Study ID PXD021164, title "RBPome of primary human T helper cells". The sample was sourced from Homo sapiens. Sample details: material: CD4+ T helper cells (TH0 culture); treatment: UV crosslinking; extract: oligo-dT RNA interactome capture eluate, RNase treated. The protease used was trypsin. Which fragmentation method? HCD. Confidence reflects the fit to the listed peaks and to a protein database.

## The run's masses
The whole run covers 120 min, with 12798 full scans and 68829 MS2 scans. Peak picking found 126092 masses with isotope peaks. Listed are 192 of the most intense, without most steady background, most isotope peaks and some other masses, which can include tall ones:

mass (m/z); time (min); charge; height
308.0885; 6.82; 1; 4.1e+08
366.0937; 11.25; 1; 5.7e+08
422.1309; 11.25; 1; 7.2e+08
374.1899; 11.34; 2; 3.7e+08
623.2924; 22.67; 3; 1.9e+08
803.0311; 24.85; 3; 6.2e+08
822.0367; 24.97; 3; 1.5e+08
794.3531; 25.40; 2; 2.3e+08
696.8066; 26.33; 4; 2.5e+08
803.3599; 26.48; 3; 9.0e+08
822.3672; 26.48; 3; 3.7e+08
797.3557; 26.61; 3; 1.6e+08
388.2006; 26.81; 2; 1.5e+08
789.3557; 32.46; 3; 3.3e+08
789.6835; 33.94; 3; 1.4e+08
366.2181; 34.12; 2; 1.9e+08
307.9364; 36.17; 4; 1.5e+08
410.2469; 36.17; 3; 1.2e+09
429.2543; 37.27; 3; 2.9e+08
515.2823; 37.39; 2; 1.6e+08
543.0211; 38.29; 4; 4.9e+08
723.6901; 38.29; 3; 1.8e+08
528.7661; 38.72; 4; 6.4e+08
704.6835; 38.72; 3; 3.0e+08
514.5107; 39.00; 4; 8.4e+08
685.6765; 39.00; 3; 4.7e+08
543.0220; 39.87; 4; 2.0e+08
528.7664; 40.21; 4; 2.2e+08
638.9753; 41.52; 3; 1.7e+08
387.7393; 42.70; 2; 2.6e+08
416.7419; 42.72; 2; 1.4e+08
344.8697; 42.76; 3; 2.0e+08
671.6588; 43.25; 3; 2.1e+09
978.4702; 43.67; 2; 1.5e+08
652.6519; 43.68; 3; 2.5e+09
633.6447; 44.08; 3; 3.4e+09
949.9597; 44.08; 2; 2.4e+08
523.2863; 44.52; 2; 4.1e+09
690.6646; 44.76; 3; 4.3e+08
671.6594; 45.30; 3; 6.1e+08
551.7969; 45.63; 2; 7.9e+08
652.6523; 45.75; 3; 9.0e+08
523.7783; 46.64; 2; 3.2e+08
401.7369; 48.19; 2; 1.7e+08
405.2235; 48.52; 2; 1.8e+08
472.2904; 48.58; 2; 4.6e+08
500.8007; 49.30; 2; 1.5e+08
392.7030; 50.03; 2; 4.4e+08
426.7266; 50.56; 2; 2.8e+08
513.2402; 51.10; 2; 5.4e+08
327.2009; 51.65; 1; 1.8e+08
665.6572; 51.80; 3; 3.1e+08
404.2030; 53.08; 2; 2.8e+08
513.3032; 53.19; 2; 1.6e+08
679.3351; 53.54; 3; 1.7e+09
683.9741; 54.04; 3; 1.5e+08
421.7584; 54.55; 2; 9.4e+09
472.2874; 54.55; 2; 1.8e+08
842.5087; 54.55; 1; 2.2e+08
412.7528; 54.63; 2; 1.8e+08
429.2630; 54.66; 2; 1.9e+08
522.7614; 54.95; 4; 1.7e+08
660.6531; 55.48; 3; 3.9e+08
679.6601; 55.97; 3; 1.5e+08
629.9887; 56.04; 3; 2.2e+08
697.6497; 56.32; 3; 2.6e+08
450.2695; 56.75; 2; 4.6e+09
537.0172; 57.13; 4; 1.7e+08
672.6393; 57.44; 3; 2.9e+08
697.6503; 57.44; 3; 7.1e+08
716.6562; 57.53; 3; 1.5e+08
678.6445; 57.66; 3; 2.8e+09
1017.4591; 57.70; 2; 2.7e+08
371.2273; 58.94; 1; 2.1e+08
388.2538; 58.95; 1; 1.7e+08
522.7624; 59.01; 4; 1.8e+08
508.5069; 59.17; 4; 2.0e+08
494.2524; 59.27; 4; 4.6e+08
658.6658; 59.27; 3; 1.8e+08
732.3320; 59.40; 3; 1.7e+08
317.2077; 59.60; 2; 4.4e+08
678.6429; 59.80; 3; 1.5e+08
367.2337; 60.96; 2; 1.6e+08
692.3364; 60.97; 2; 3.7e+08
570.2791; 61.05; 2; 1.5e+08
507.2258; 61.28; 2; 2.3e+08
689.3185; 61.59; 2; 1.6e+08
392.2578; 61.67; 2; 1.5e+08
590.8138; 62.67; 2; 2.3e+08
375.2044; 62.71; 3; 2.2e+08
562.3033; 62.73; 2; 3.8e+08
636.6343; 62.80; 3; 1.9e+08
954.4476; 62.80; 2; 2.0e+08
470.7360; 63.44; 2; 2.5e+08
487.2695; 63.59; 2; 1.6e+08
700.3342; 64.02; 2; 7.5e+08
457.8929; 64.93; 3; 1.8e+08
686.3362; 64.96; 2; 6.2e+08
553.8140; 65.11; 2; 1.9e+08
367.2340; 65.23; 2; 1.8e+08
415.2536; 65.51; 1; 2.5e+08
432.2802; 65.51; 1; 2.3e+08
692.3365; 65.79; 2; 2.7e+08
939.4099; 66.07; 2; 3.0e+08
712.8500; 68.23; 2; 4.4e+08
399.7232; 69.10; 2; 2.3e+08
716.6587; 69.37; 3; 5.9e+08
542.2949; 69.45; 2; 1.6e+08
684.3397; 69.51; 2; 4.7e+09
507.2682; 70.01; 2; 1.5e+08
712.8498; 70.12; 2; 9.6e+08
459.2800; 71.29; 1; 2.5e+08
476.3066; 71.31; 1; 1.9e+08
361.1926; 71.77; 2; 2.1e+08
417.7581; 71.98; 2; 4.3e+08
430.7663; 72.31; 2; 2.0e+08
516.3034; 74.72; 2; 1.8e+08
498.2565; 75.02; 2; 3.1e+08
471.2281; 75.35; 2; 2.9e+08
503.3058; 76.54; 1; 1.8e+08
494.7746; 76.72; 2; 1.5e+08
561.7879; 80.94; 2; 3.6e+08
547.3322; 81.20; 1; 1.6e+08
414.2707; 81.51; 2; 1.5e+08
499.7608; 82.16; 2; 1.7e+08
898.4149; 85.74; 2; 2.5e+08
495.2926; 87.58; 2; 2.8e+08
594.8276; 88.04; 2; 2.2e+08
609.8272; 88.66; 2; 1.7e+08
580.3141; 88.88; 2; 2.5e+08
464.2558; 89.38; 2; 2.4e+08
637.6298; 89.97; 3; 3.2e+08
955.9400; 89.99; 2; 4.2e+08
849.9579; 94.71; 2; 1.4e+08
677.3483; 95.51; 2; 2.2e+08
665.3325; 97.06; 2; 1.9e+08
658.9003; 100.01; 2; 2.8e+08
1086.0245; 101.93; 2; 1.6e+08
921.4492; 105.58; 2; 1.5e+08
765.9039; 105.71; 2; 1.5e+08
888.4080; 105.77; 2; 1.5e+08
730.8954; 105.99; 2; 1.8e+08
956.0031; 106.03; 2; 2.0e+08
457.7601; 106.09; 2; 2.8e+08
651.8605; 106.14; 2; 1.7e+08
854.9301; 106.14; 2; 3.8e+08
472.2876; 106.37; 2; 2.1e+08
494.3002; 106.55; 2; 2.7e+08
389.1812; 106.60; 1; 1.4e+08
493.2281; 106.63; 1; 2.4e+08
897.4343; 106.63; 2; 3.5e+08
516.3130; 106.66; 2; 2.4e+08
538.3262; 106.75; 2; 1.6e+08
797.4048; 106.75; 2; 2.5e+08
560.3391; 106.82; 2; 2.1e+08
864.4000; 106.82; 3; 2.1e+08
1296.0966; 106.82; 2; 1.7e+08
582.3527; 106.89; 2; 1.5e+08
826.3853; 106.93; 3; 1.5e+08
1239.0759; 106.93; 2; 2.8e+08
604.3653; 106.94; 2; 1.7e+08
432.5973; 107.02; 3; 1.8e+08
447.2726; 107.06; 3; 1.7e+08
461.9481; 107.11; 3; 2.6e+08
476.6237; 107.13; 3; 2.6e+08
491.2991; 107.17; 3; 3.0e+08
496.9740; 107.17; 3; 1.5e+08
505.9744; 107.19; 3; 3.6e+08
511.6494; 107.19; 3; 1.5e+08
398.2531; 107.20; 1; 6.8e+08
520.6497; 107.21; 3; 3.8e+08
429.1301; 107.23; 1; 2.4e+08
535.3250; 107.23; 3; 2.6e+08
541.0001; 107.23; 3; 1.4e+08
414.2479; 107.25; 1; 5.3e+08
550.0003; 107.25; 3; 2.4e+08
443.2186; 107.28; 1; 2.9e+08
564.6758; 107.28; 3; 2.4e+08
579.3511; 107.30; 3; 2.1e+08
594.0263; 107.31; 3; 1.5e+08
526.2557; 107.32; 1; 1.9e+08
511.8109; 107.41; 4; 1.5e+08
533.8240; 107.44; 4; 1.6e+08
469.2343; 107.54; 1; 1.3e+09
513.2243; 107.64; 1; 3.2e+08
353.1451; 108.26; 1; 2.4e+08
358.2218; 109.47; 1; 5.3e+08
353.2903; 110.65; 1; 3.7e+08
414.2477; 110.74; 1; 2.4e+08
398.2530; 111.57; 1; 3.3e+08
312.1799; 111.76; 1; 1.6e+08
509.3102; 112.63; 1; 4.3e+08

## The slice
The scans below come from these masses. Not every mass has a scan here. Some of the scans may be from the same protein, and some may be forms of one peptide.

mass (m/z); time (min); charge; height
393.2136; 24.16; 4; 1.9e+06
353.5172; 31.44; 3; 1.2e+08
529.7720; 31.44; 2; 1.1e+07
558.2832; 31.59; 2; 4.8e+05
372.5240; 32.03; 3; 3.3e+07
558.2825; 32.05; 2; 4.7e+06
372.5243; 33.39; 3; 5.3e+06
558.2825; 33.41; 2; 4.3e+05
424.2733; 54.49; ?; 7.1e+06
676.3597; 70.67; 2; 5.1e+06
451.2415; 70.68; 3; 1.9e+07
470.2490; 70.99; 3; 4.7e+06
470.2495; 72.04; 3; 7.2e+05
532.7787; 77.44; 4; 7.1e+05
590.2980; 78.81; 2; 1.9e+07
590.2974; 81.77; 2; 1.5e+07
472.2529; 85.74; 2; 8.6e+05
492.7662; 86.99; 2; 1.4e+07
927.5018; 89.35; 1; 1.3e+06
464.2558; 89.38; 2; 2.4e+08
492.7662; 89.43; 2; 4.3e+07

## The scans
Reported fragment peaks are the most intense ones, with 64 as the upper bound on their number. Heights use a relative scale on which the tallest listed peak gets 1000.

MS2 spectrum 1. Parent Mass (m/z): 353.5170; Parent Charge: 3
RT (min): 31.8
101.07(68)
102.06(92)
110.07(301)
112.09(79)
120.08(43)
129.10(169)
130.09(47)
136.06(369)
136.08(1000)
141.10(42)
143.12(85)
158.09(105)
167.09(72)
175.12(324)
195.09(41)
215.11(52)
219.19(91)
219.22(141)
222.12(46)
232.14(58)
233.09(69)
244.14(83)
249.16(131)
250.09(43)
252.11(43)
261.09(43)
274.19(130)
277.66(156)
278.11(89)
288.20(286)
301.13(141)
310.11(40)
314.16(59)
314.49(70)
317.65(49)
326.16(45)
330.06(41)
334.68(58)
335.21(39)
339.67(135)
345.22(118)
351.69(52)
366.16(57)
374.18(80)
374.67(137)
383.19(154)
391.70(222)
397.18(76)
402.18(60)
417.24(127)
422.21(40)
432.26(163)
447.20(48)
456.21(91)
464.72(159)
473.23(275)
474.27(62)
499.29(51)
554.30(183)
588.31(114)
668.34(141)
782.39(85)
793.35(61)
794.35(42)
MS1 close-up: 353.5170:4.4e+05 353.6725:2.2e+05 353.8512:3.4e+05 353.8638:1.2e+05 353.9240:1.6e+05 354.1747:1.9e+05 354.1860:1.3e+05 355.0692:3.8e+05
Match: LYNNHEIR
How sure: very strong
Other contenders: n/a
Peak annotations:
mz,ion
175.12,y_1
288.20,y_2
417.24,y_3
554.30,y_4
277.66,y_4^2
668.34,y_5
334.68,y_5^2
782.39,y_6
391.70,y_6^2
473.23,y_7^2
158.09,y_1-NH3
326.16,y_5-NH3^2
383.19,y_6-NH3^2
249.16,a_2
252.11,NH internal
278.11,YN internal
102.06,Imm-E
110.07,Imm-H
112.09,Imm-R-NH3
136.08,Imm-Y

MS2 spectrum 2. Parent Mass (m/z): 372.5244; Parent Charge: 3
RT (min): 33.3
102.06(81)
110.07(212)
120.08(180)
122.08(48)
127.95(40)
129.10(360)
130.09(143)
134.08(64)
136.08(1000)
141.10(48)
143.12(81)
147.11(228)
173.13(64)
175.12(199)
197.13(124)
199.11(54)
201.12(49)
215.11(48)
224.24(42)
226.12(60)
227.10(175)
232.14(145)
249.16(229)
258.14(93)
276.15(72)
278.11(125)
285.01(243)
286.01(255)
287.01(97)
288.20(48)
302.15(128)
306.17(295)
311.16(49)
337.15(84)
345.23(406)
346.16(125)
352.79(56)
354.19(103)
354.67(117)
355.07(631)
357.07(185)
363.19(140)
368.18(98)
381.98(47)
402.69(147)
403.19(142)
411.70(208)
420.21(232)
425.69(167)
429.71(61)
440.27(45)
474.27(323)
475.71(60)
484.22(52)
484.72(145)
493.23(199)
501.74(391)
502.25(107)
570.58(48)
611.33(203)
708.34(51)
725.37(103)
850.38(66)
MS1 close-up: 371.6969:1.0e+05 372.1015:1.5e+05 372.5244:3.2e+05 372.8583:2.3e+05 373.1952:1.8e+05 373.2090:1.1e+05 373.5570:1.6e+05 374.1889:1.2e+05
Match: LYNNHE[Carbamidomethyl]IR
How sure: very weak
Other contenders: n/a
Peak annotations:
mz,ion
175.12,y_1
288.20,y_2
474.27,y_3
611.33,y_4
306.17,y_4^2
725.37,y_5
363.19,y_5^2
420.21,y_6^2
501.74,y_7^2
708.34,y_5-NH3
354.67,y_5-NH3^2
411.70,y_6-NH3^2
493.23,y_7-NH3^2
249.16,a_2
278.11,YN internal
110.07,Imm-H
136.08,Imm-Y

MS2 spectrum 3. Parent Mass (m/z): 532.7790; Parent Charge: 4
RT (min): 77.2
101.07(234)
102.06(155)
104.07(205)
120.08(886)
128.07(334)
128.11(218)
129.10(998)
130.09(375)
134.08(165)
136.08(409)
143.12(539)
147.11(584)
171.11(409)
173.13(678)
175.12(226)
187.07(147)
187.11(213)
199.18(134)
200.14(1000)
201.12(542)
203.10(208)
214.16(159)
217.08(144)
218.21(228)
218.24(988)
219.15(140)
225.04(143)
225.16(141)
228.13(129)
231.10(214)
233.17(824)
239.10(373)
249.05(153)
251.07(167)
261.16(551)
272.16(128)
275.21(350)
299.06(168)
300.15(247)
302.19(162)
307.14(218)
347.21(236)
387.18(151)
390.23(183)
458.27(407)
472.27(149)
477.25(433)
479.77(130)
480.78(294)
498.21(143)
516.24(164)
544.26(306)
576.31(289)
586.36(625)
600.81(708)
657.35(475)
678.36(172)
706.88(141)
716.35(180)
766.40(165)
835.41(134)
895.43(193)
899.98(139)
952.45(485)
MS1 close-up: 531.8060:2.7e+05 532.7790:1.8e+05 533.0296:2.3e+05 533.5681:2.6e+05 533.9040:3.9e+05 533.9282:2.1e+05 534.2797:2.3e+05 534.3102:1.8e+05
Match: VTEGLTDVILYH[Carbamidomethyl]QPDDKK
How sure: weak
Other contenders: VTEGLTDVILYHQPD[Carbamidomethyl]DKK (very weak)
Peak annotations (best match):
mz,ion
147.11,y_1
275.21,y_2
390.23,y_3
544.26,y_8^2
600.81,y_9^2
657.35,y_10^2
706.88,y_11^2
899.98,y_15^2
201.12,b_2
387.18,b_4
716.35,b_7
129.10,y_1-H2O
130.09,y_1-NH3
187.11,y_3-NH3^2
173.13,a_2
272.16,GLT internal
300.15,EGL internal
101.07,Imm-Q
102.06,Imm-E
136.08,Imm-Y

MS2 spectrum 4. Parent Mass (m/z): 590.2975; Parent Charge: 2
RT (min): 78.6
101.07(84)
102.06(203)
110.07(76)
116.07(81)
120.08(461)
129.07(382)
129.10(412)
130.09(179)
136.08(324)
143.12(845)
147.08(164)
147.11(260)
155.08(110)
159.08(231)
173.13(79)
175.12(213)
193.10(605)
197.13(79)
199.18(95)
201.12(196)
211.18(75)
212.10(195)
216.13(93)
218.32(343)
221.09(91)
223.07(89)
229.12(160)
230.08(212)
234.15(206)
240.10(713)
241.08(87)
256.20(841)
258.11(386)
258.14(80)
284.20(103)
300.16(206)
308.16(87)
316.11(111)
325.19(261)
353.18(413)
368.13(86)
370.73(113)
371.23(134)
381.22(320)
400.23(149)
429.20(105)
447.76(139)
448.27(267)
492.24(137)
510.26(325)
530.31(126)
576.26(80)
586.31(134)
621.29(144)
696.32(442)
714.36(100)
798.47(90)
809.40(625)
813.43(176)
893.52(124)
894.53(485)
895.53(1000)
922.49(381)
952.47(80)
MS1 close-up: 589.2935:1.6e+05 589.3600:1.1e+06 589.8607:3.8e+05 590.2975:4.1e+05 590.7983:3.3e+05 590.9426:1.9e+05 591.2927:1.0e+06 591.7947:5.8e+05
Match: EQILE[Carbamidomethyl]EFSK
How sure: moderate
Other contenders: n/a
Peak annotations:
mz,ion
147.11,y_1
234.15,y_2
381.22,y_3
510.26,y_4
696.32,y_5
809.40,y_6
922.49,y_7
258.11,b_2
129.10,y_1-H2O
130.09,y_1-NH3
216.13,y_2-H2O
492.24,y_4-H2O
240.10,b_2-H2O
241.08,b_2-NH3
353.18,b_3-H2O
102.06,a_1
429.20,LE[Carbamidomethyl]E internal
576.26,LE[Carbamidomethyl]EF internal
101.07,Imm-Q
120.08,Imm-F

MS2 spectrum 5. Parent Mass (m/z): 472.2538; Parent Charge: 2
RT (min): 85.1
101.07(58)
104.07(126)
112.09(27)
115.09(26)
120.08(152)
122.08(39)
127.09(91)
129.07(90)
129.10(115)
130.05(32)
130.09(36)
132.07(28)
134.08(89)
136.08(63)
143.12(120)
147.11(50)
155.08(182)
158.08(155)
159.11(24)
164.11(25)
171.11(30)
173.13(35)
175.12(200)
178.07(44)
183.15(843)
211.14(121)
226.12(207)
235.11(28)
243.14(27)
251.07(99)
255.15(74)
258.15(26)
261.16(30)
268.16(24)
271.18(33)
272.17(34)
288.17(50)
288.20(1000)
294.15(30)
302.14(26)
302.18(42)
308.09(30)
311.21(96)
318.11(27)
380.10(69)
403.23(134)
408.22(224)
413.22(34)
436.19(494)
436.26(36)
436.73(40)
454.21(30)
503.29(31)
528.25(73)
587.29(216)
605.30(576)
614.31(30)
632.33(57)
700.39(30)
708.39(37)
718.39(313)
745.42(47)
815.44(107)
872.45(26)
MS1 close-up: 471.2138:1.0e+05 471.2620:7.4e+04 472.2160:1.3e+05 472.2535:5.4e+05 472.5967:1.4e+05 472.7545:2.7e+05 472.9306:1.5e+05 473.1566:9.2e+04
Match: AGPIW[Oxidation]DLR
How sure: strong
Other contenders: n/a
Peak annotations:
mz,ion
175.12,y_1
288.20,y_2
403.23,y_3
605.30,y_4
718.39,y_5
815.44,y_6
408.22,y_6^2
872.45,y_7
436.73,y_7^2
129.07,b_2
226.12,b_3
271.18,y_2-NH3
587.29,y_4-H2O
294.15,y_4-H2O^2
101.07,a_2
127.09,GP-CO internal
155.08,GP internal
183.15,PI-CO internal
211.14,PI internal
268.16,GPI internal
318.11,W[Oxidation]D internal
413.22,PIW[Oxidation] internal
528.25,PIW[Oxidation]D internal
112.09,Imm-R-NH3

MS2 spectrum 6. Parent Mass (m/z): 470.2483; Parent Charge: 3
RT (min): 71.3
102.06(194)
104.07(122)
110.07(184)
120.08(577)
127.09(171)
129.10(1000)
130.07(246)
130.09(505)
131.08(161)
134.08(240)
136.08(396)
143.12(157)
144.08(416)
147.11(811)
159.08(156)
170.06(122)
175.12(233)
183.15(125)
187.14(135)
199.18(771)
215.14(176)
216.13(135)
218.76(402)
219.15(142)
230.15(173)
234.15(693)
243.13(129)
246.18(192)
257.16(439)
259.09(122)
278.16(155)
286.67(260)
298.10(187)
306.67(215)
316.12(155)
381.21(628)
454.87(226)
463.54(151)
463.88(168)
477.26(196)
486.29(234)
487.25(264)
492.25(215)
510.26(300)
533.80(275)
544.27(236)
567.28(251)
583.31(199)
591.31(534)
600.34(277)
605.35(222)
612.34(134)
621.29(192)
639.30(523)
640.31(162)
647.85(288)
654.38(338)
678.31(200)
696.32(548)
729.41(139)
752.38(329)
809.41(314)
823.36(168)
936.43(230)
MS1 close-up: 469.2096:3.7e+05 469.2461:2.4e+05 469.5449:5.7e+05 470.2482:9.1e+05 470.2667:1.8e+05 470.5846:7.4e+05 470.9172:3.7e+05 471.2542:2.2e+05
Match: TKEQILE[Carbamidomethyl]EFSK
How sure: moderate
Other contenders: TKEQILEE[Carbamidomethyl]FSK (very weak)
Peak annotations (best match):
mz,ion
147.11,y_1
234.15,y_2
381.21,y_3
510.26,y_4
696.32,y_5
809.41,y_6
230.15,b_2
487.25,b_4
600.34,b_5
129.10,y_1-H2O
130.09,y_1-NH3
216.13,y_2-H2O
492.25,y_4-H2O
678.31,y_5-H2O
583.31,b_5-NH3
102.06,Imm-E
120.08,Imm-F

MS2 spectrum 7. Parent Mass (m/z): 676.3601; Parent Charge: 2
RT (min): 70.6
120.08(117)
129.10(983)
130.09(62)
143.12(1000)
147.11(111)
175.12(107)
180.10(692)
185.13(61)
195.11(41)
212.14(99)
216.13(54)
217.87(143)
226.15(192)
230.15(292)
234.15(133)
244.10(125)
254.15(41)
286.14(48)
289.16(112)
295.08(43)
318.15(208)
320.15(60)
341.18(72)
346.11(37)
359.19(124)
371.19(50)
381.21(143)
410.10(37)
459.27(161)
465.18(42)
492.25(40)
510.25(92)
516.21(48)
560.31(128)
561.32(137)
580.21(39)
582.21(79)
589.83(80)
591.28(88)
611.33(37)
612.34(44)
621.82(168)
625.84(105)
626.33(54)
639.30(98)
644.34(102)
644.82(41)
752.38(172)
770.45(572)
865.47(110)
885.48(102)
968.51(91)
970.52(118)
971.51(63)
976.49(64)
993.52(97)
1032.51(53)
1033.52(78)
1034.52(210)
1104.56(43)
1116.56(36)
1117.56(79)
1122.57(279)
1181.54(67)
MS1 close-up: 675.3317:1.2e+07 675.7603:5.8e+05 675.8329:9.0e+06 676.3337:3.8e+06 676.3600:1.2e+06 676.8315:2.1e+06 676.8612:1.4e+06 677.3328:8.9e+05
Match: TKEQILEEFSK
How sure: very strong
Other contenders: n/a
Peak annotations:
mz,ion
147.11,y_1
234.15,y_2
381.21,y_3
510.25,y_4
639.30,y_5
752.38,y_6
865.47,y_7
993.52,y_8
1122.57,y_9
625.84,y_10^2
230.15,b_2
359.19,b_3
971.51,b_8
129.10,y_1-H2O
130.09,y_1-NH3
216.13,y_2-H2O
492.25,y_4-H2O
976.49,y_8-NH3
1104.56,y_9-H2O
212.14,b_2-H2O
341.18,b_3-H2O
371.19,EQI internal
120.08,Imm-F

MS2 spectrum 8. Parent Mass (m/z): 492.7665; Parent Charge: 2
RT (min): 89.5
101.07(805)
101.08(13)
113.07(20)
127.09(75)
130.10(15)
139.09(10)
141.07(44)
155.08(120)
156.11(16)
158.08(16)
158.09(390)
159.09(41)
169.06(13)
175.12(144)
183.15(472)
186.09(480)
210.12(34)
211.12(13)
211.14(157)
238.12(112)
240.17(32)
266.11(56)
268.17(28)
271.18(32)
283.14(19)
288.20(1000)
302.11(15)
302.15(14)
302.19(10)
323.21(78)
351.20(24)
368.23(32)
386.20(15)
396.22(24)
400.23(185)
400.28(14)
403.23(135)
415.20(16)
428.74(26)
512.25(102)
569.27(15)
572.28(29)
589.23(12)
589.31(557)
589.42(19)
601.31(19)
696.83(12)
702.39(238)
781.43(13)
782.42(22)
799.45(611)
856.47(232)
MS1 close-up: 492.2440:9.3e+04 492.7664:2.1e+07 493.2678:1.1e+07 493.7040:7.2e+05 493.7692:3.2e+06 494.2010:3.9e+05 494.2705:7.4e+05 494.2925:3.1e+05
Compared with scan 5, this peptide measures about 41.03 Da heavier. The peaks in common include scan 5's y_1, y_2 and y_3. Moved by the same mass, divided by the ion's charge: that scan's y_6 to 856.47 (y_7 here), y_6^2 to 428.74 (y_7^2 here).
Match: [Carbamidomethyl]-AGPIWDLR
How sure: strong
Other contenders: n/a
Peak annotations:
mz,ion
175.12,y_1
288.20,y_2
403.23,y_3
589.31,y_4
702.39,y_5
799.45,y_6
400.23,y_6^2
856.47,y_7
428.74,y_7^2
186.09,b_2
283.14,b_3
396.22,b_4
271.18,y_2-NH3
386.20,y_3-NH3
572.28,y_4-NH3
781.43,y_6-H2O
782.42,y_6-NH3
101.07,a_1
158.09,a_2
368.23,a_4
127.09,GP-CO internal
155.08,GP internal
183.15,PI-CO internal
211.14,PI internal
268.17,GPI internal
302.11,WD internal
415.20,IWD internal
512.25,PIWD internal
159.09,Imm-W

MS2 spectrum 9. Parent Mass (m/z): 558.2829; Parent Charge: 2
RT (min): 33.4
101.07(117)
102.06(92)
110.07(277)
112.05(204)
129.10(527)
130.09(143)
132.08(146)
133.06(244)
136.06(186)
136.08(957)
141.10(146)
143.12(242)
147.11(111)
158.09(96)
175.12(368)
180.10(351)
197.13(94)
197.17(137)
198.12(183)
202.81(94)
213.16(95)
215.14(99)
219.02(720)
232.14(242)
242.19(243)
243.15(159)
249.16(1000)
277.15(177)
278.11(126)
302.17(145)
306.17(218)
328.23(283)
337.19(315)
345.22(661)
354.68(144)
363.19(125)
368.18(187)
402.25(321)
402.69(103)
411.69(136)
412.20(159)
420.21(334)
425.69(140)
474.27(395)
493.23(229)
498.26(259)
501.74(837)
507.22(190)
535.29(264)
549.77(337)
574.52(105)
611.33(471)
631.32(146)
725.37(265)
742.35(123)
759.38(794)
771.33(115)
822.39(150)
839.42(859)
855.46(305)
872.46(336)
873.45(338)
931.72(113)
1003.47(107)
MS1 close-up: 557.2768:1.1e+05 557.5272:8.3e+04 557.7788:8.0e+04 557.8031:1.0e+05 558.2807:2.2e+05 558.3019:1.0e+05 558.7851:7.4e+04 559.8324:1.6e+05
Match: no confident match

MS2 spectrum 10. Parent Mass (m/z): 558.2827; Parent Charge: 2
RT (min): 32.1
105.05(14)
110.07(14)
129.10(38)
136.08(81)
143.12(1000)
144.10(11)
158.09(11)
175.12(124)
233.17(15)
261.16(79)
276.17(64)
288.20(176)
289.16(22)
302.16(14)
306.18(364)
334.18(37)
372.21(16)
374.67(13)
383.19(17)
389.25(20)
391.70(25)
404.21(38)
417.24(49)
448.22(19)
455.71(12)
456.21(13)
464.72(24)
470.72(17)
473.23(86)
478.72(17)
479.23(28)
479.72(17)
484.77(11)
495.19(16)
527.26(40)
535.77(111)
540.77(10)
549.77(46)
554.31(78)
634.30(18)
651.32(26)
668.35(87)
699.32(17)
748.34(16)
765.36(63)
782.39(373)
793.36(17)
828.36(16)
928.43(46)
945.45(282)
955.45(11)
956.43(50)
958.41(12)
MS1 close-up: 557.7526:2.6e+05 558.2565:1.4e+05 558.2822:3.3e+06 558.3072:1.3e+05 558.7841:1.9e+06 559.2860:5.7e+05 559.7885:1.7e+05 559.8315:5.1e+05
Compared with scan 1, this peptide measures about 57.02 Da heavier. The peaks in common include scan 1's y_1, y_2, y_3, y_4, y_5, y_6, y_6^2 and y_7^2.
Match: [Carbamidomethyl]-LYNNHEIR
How sure: strong
Other contenders: n/a
Peak annotations:
mz,ion
175.12,y_1
288.20,y_2
417.24,y_3
554.31,y_4
668.35,y_5
782.39,y_6
391.70,y_6^2
945.45,y_7
473.23,y_7^2
334.18,b_2
448.22,b_3
699.32,b_5
828.36,b_6
158.09,y_1-NH3
651.32,y_5-NH3
765.36,y_6-NH3
383.19,y_6-NH3^2
928.43,y_7-NH3
464.72,y_7-NH3^2
143.12,a_1
306.18,a_2
549.77,p-NH3^2
495.19,NNHE internal
110.07,Imm-H
136.08,Imm-Y

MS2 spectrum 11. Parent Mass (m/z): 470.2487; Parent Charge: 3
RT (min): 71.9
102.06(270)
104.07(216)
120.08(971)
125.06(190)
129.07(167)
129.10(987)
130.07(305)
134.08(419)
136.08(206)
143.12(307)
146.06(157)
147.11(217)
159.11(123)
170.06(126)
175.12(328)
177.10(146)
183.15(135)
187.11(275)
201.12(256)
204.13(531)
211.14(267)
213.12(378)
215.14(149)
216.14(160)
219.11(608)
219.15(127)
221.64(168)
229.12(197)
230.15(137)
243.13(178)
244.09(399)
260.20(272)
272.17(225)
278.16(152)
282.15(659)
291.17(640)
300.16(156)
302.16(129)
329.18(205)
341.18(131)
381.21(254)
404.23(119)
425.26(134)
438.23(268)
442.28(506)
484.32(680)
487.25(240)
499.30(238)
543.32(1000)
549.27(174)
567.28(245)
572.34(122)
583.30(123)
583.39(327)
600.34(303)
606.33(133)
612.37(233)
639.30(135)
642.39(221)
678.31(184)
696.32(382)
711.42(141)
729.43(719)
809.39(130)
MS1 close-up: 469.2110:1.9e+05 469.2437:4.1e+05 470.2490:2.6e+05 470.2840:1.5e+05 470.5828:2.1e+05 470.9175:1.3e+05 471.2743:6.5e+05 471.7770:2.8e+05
Match: TKEQILEEFSK[Carbamidomethyl]
How sure: weak
Other contenders: TKEQILEE[Carbamidomethyl]FSK (very weak)
Peak annotations (best match):
mz,ion
204.13,y_1
291.17,y_2
438.23,y_3
567.28,y_4
696.32,y_5
809.39,y_6
230.15,b_2
487.25,b_4
600.34,b_5
187.11,y_1-NH3
549.27,y_4-H2O
678.31,y_5-H2O
213.12,b_2-NH3
341.18,b_3-H2O
583.30,b_5-NH3
572.34,a_5
102.06,Imm-E
120.08,Imm-F

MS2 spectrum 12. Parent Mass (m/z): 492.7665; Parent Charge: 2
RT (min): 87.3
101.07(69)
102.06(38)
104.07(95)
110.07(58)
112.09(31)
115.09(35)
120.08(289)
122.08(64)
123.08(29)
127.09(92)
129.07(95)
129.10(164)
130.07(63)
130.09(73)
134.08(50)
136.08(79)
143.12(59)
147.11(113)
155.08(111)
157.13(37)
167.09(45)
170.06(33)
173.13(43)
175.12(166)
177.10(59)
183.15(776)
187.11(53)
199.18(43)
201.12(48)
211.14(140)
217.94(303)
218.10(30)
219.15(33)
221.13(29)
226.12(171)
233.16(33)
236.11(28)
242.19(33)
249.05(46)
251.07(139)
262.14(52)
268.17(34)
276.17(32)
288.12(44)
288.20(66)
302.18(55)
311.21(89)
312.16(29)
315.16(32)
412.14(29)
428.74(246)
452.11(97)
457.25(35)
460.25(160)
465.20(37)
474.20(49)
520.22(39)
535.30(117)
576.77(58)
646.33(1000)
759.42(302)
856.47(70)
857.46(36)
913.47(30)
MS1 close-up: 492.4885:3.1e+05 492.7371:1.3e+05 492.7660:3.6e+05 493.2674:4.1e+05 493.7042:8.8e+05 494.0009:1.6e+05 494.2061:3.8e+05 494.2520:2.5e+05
Compared with scan 5, the neutral mass is about 41.03 Da heavier. The peaks in common include scan 5's b_2, b_3, y_1 and y_2. Shifted by that mass, divided by the ion's charge: that scan's y_4 to 646.33, y_5 to 759.42, y_6 to 856.47, y_6^2 to 428.74, y_7^2 to 457.25.
Match: AGPIWD[Carbamidomethyl]LR
How sure: strong
Other contenders: n/a
Peak annotations:
mz,ion
175.12,y_1
288.20,y_2
460.25,y_3
646.33,y_4
759.42,y_5
856.47,y_6
428.74,y_6^2
457.25,y_7^2
129.07,b_2
226.12,b_3
315.16,y_4-NH3^2
101.07,a_2
268.17,GPI internal
112.09,Imm-R-NH3

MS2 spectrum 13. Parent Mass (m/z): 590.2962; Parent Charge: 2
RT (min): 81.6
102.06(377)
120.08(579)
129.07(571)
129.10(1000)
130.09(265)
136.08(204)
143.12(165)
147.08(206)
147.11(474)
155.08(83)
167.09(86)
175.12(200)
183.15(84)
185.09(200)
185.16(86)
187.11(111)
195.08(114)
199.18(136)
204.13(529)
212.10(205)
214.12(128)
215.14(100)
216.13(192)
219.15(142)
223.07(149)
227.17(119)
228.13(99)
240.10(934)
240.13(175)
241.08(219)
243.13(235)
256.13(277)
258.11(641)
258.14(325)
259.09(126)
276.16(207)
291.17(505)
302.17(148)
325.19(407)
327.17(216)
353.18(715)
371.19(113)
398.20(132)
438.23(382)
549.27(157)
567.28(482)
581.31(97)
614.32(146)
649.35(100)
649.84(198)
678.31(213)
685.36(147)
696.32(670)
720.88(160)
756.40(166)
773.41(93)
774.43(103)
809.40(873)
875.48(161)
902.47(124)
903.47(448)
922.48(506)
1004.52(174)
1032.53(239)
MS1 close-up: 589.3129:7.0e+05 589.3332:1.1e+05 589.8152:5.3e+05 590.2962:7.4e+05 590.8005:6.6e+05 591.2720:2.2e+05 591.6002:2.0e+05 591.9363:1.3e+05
Match: unassigned

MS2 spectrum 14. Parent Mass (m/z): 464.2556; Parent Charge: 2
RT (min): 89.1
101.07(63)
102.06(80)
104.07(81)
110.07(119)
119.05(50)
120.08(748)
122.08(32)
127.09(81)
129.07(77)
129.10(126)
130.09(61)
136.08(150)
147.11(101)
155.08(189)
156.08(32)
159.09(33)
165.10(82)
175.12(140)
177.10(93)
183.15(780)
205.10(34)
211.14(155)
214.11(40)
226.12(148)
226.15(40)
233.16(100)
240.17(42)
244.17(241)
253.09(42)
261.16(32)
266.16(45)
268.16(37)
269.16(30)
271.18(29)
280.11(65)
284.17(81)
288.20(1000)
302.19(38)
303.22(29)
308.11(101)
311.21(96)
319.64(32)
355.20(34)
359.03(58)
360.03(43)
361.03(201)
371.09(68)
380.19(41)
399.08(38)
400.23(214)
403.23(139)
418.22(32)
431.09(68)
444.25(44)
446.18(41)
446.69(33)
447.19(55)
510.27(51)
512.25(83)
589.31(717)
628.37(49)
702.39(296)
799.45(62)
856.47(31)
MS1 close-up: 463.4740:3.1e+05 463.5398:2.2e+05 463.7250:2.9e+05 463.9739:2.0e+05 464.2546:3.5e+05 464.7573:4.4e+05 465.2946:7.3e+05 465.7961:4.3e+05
Compared with scan 8, the neutral mass is about 57.02 Da lighter. The peaks in common include scan 8's y_1, y_2, y_3, y_4, y_5, y_6, y_6^2 and y_7. Moved by the same mass: that scan's b_2 to 129.07, b_3 to 226.12.
Match: AGPIWDLR
How sure: very strong
Other contenders: n/a
Peak annotations:
mz,ion
175.12,y_1
288.20,y_2
403.23,y_3
589.31,y_4
702.39,y_5
799.45,y_6
400.23,y_6^2
856.47,y_7
129.07,b_2
226.12,b_3
271.18,y_2-NH3
101.07,a_2
268.16,GPI internal
512.25,PIWD internal
159.09,Imm-W

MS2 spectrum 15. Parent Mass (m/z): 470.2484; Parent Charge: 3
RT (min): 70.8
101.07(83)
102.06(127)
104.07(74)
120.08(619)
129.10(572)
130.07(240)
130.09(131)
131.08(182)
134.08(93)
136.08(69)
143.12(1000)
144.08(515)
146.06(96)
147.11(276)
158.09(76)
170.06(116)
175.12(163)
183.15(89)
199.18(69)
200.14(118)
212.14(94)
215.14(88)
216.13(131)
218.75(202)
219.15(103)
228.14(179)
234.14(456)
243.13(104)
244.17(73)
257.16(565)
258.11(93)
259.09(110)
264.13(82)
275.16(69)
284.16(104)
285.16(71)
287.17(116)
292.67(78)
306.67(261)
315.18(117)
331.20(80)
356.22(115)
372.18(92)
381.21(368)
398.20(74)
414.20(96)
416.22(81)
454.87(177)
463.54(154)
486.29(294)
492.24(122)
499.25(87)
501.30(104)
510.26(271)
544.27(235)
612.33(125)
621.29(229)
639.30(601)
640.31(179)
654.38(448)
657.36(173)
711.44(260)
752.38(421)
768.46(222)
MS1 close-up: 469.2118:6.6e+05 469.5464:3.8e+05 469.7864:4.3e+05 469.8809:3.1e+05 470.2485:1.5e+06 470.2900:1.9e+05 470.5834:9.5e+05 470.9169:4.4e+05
Match: [Carbamidomethyl]-TKEQILEEFSK
How sure: very weak
Other contenders: TKE[Carbamidomethyl]QILEEFSK (very weak); TK[Carbamidomethyl]EQILEEFSK (very weak)
Peak annotations (best match):
mz,ion
147.11,y_1
234.14,y_2
381.21,y_3
510.26,y_4
639.30,y_5
752.38,y_6
287.17,b_2
416.22,b_3
544.27,b_4
657.36,b_5
129.10,y_1-H2O
130.09,y_1-NH3
216.13,y_2-H2O
492.24,y_4-H2O
621.29,y_5-H2O
398.20,b_3-H2O
264.13,b_4-NH3^2
131.08,a_1
372.18,LEE internal
101.07,Imm-Q
102.06,Imm-E
120.08,Imm-F

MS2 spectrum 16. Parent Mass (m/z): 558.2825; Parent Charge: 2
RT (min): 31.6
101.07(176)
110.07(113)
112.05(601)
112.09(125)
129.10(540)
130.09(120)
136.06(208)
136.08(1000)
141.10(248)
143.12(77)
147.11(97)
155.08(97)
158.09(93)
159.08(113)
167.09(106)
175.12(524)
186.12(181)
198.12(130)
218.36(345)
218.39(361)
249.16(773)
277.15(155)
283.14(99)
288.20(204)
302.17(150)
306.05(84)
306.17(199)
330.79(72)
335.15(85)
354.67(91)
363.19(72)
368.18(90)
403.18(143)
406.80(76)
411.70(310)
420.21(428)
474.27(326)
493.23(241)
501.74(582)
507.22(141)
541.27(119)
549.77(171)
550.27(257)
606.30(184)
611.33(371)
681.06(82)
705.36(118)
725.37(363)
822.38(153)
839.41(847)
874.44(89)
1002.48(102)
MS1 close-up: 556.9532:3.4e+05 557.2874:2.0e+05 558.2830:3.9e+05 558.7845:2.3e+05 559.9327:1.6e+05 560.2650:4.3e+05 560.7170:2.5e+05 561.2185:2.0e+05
Relative to scan 1, the neutral mass is about 57.02 Da heavier. Shared peaks include that scan's y_1 and y_2. Shifted by that mass, divided by the ion's charge: scan 1's y_3 to 474.27, y_4 to 611.33, y_4^2 to 306.17, y_5 to 725.37, y_5^2 to 363.19.
Match: LYNNHE[Carbamidomethyl]IR
How sure: moderate
Other contenders: LYNNH[Carbamidomethyl]EIR (very weak)
Peak annotations (best match):
mz,ion
175.12,y_1
288.20,y_2
474.27,y_3
611.33,y_4
306.17,y_4^2
725.37,y_5
363.19,y_5^2
839.41,y_6
420.21,y_6^2
1002.48,y_7
501.74,y_7^2
277.15,b_2
158.09,y_1-NH3
354.67,y_5-NH3^2
822.38,y_6-NH3
411.70,y_6-NH3^2
493.23,y_7-NH3^2
249.16,a_2
549.77,p-NH3^2
110.07,Imm-H
112.09,Imm-R-NH3
136.08,Imm-Y

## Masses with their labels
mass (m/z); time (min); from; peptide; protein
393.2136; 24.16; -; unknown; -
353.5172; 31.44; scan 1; LYNNHEIR; SYNCRIP
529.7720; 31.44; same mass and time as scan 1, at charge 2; LYNNHEIR; SYNCRIP
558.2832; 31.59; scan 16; LYNNHE[Carbamidomethyl]IR (uncertain); SYNCRIP, if the peptide is right
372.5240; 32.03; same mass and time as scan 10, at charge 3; [Carbamidomethyl]-LYNNHEIR; SYNCRIP
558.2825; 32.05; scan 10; [Carbamidomethyl]-LYNNHEIR; SYNCRIP
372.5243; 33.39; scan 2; LYNNHE[Carbamidomethyl]IR (only a guess); SYNCRIP, if the peptide is right
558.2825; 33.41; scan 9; unknown; -
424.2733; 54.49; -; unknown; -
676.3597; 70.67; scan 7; TKEQILEEFSK; SYNCRIP
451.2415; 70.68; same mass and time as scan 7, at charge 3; TKEQILEEFSK; SYNCRIP
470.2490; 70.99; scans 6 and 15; TKEQILE[Carbamidomethyl]EFSK (uncertain); SYNCRIP, if the peptide is right
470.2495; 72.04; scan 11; TKEQILEEFSK[Carbamidomethyl] (only a guess); SYNCRIP, if the peptide is right
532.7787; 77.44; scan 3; VTEGLTDVILYH[Carbamidomethyl]QPDDKK (uncertain); SYNCRIP, if the peptide is right
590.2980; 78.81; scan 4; EQILE[Carbamidomethyl]EFSK (uncertain); SYNCRIP, if the peptide is right
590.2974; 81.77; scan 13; unknown; -
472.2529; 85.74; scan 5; AGPIW[Oxidation]DLR; SYNCRIP (or a close relative)
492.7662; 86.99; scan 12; AGPIWD[Carbamidomethyl]LR; SYNCRIP (or a close relative)
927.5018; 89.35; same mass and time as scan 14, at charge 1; AGPIWDLR; SYNCRIP (or a close relative)
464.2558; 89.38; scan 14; AGPIWDLR; SYNCRIP (or a close relative)
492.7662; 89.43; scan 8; [Carbamidomethyl]-AGPIWDLR; SYNCRIP (or a close relative)

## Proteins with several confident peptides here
- Scans 1, 5, 7, 8, 10, 12 and 14: 3 peptides of Heterogeneous nuclear ribonucleoprotein Q (SYNCRIP, O60506). These scans cover residues 185-192, 222-229 and 255-265 of its 623 residues. 1 of the peptides could also come from a close relative. Scans 2, 3, 4, 6, 11, 15 and 16 may belong here too.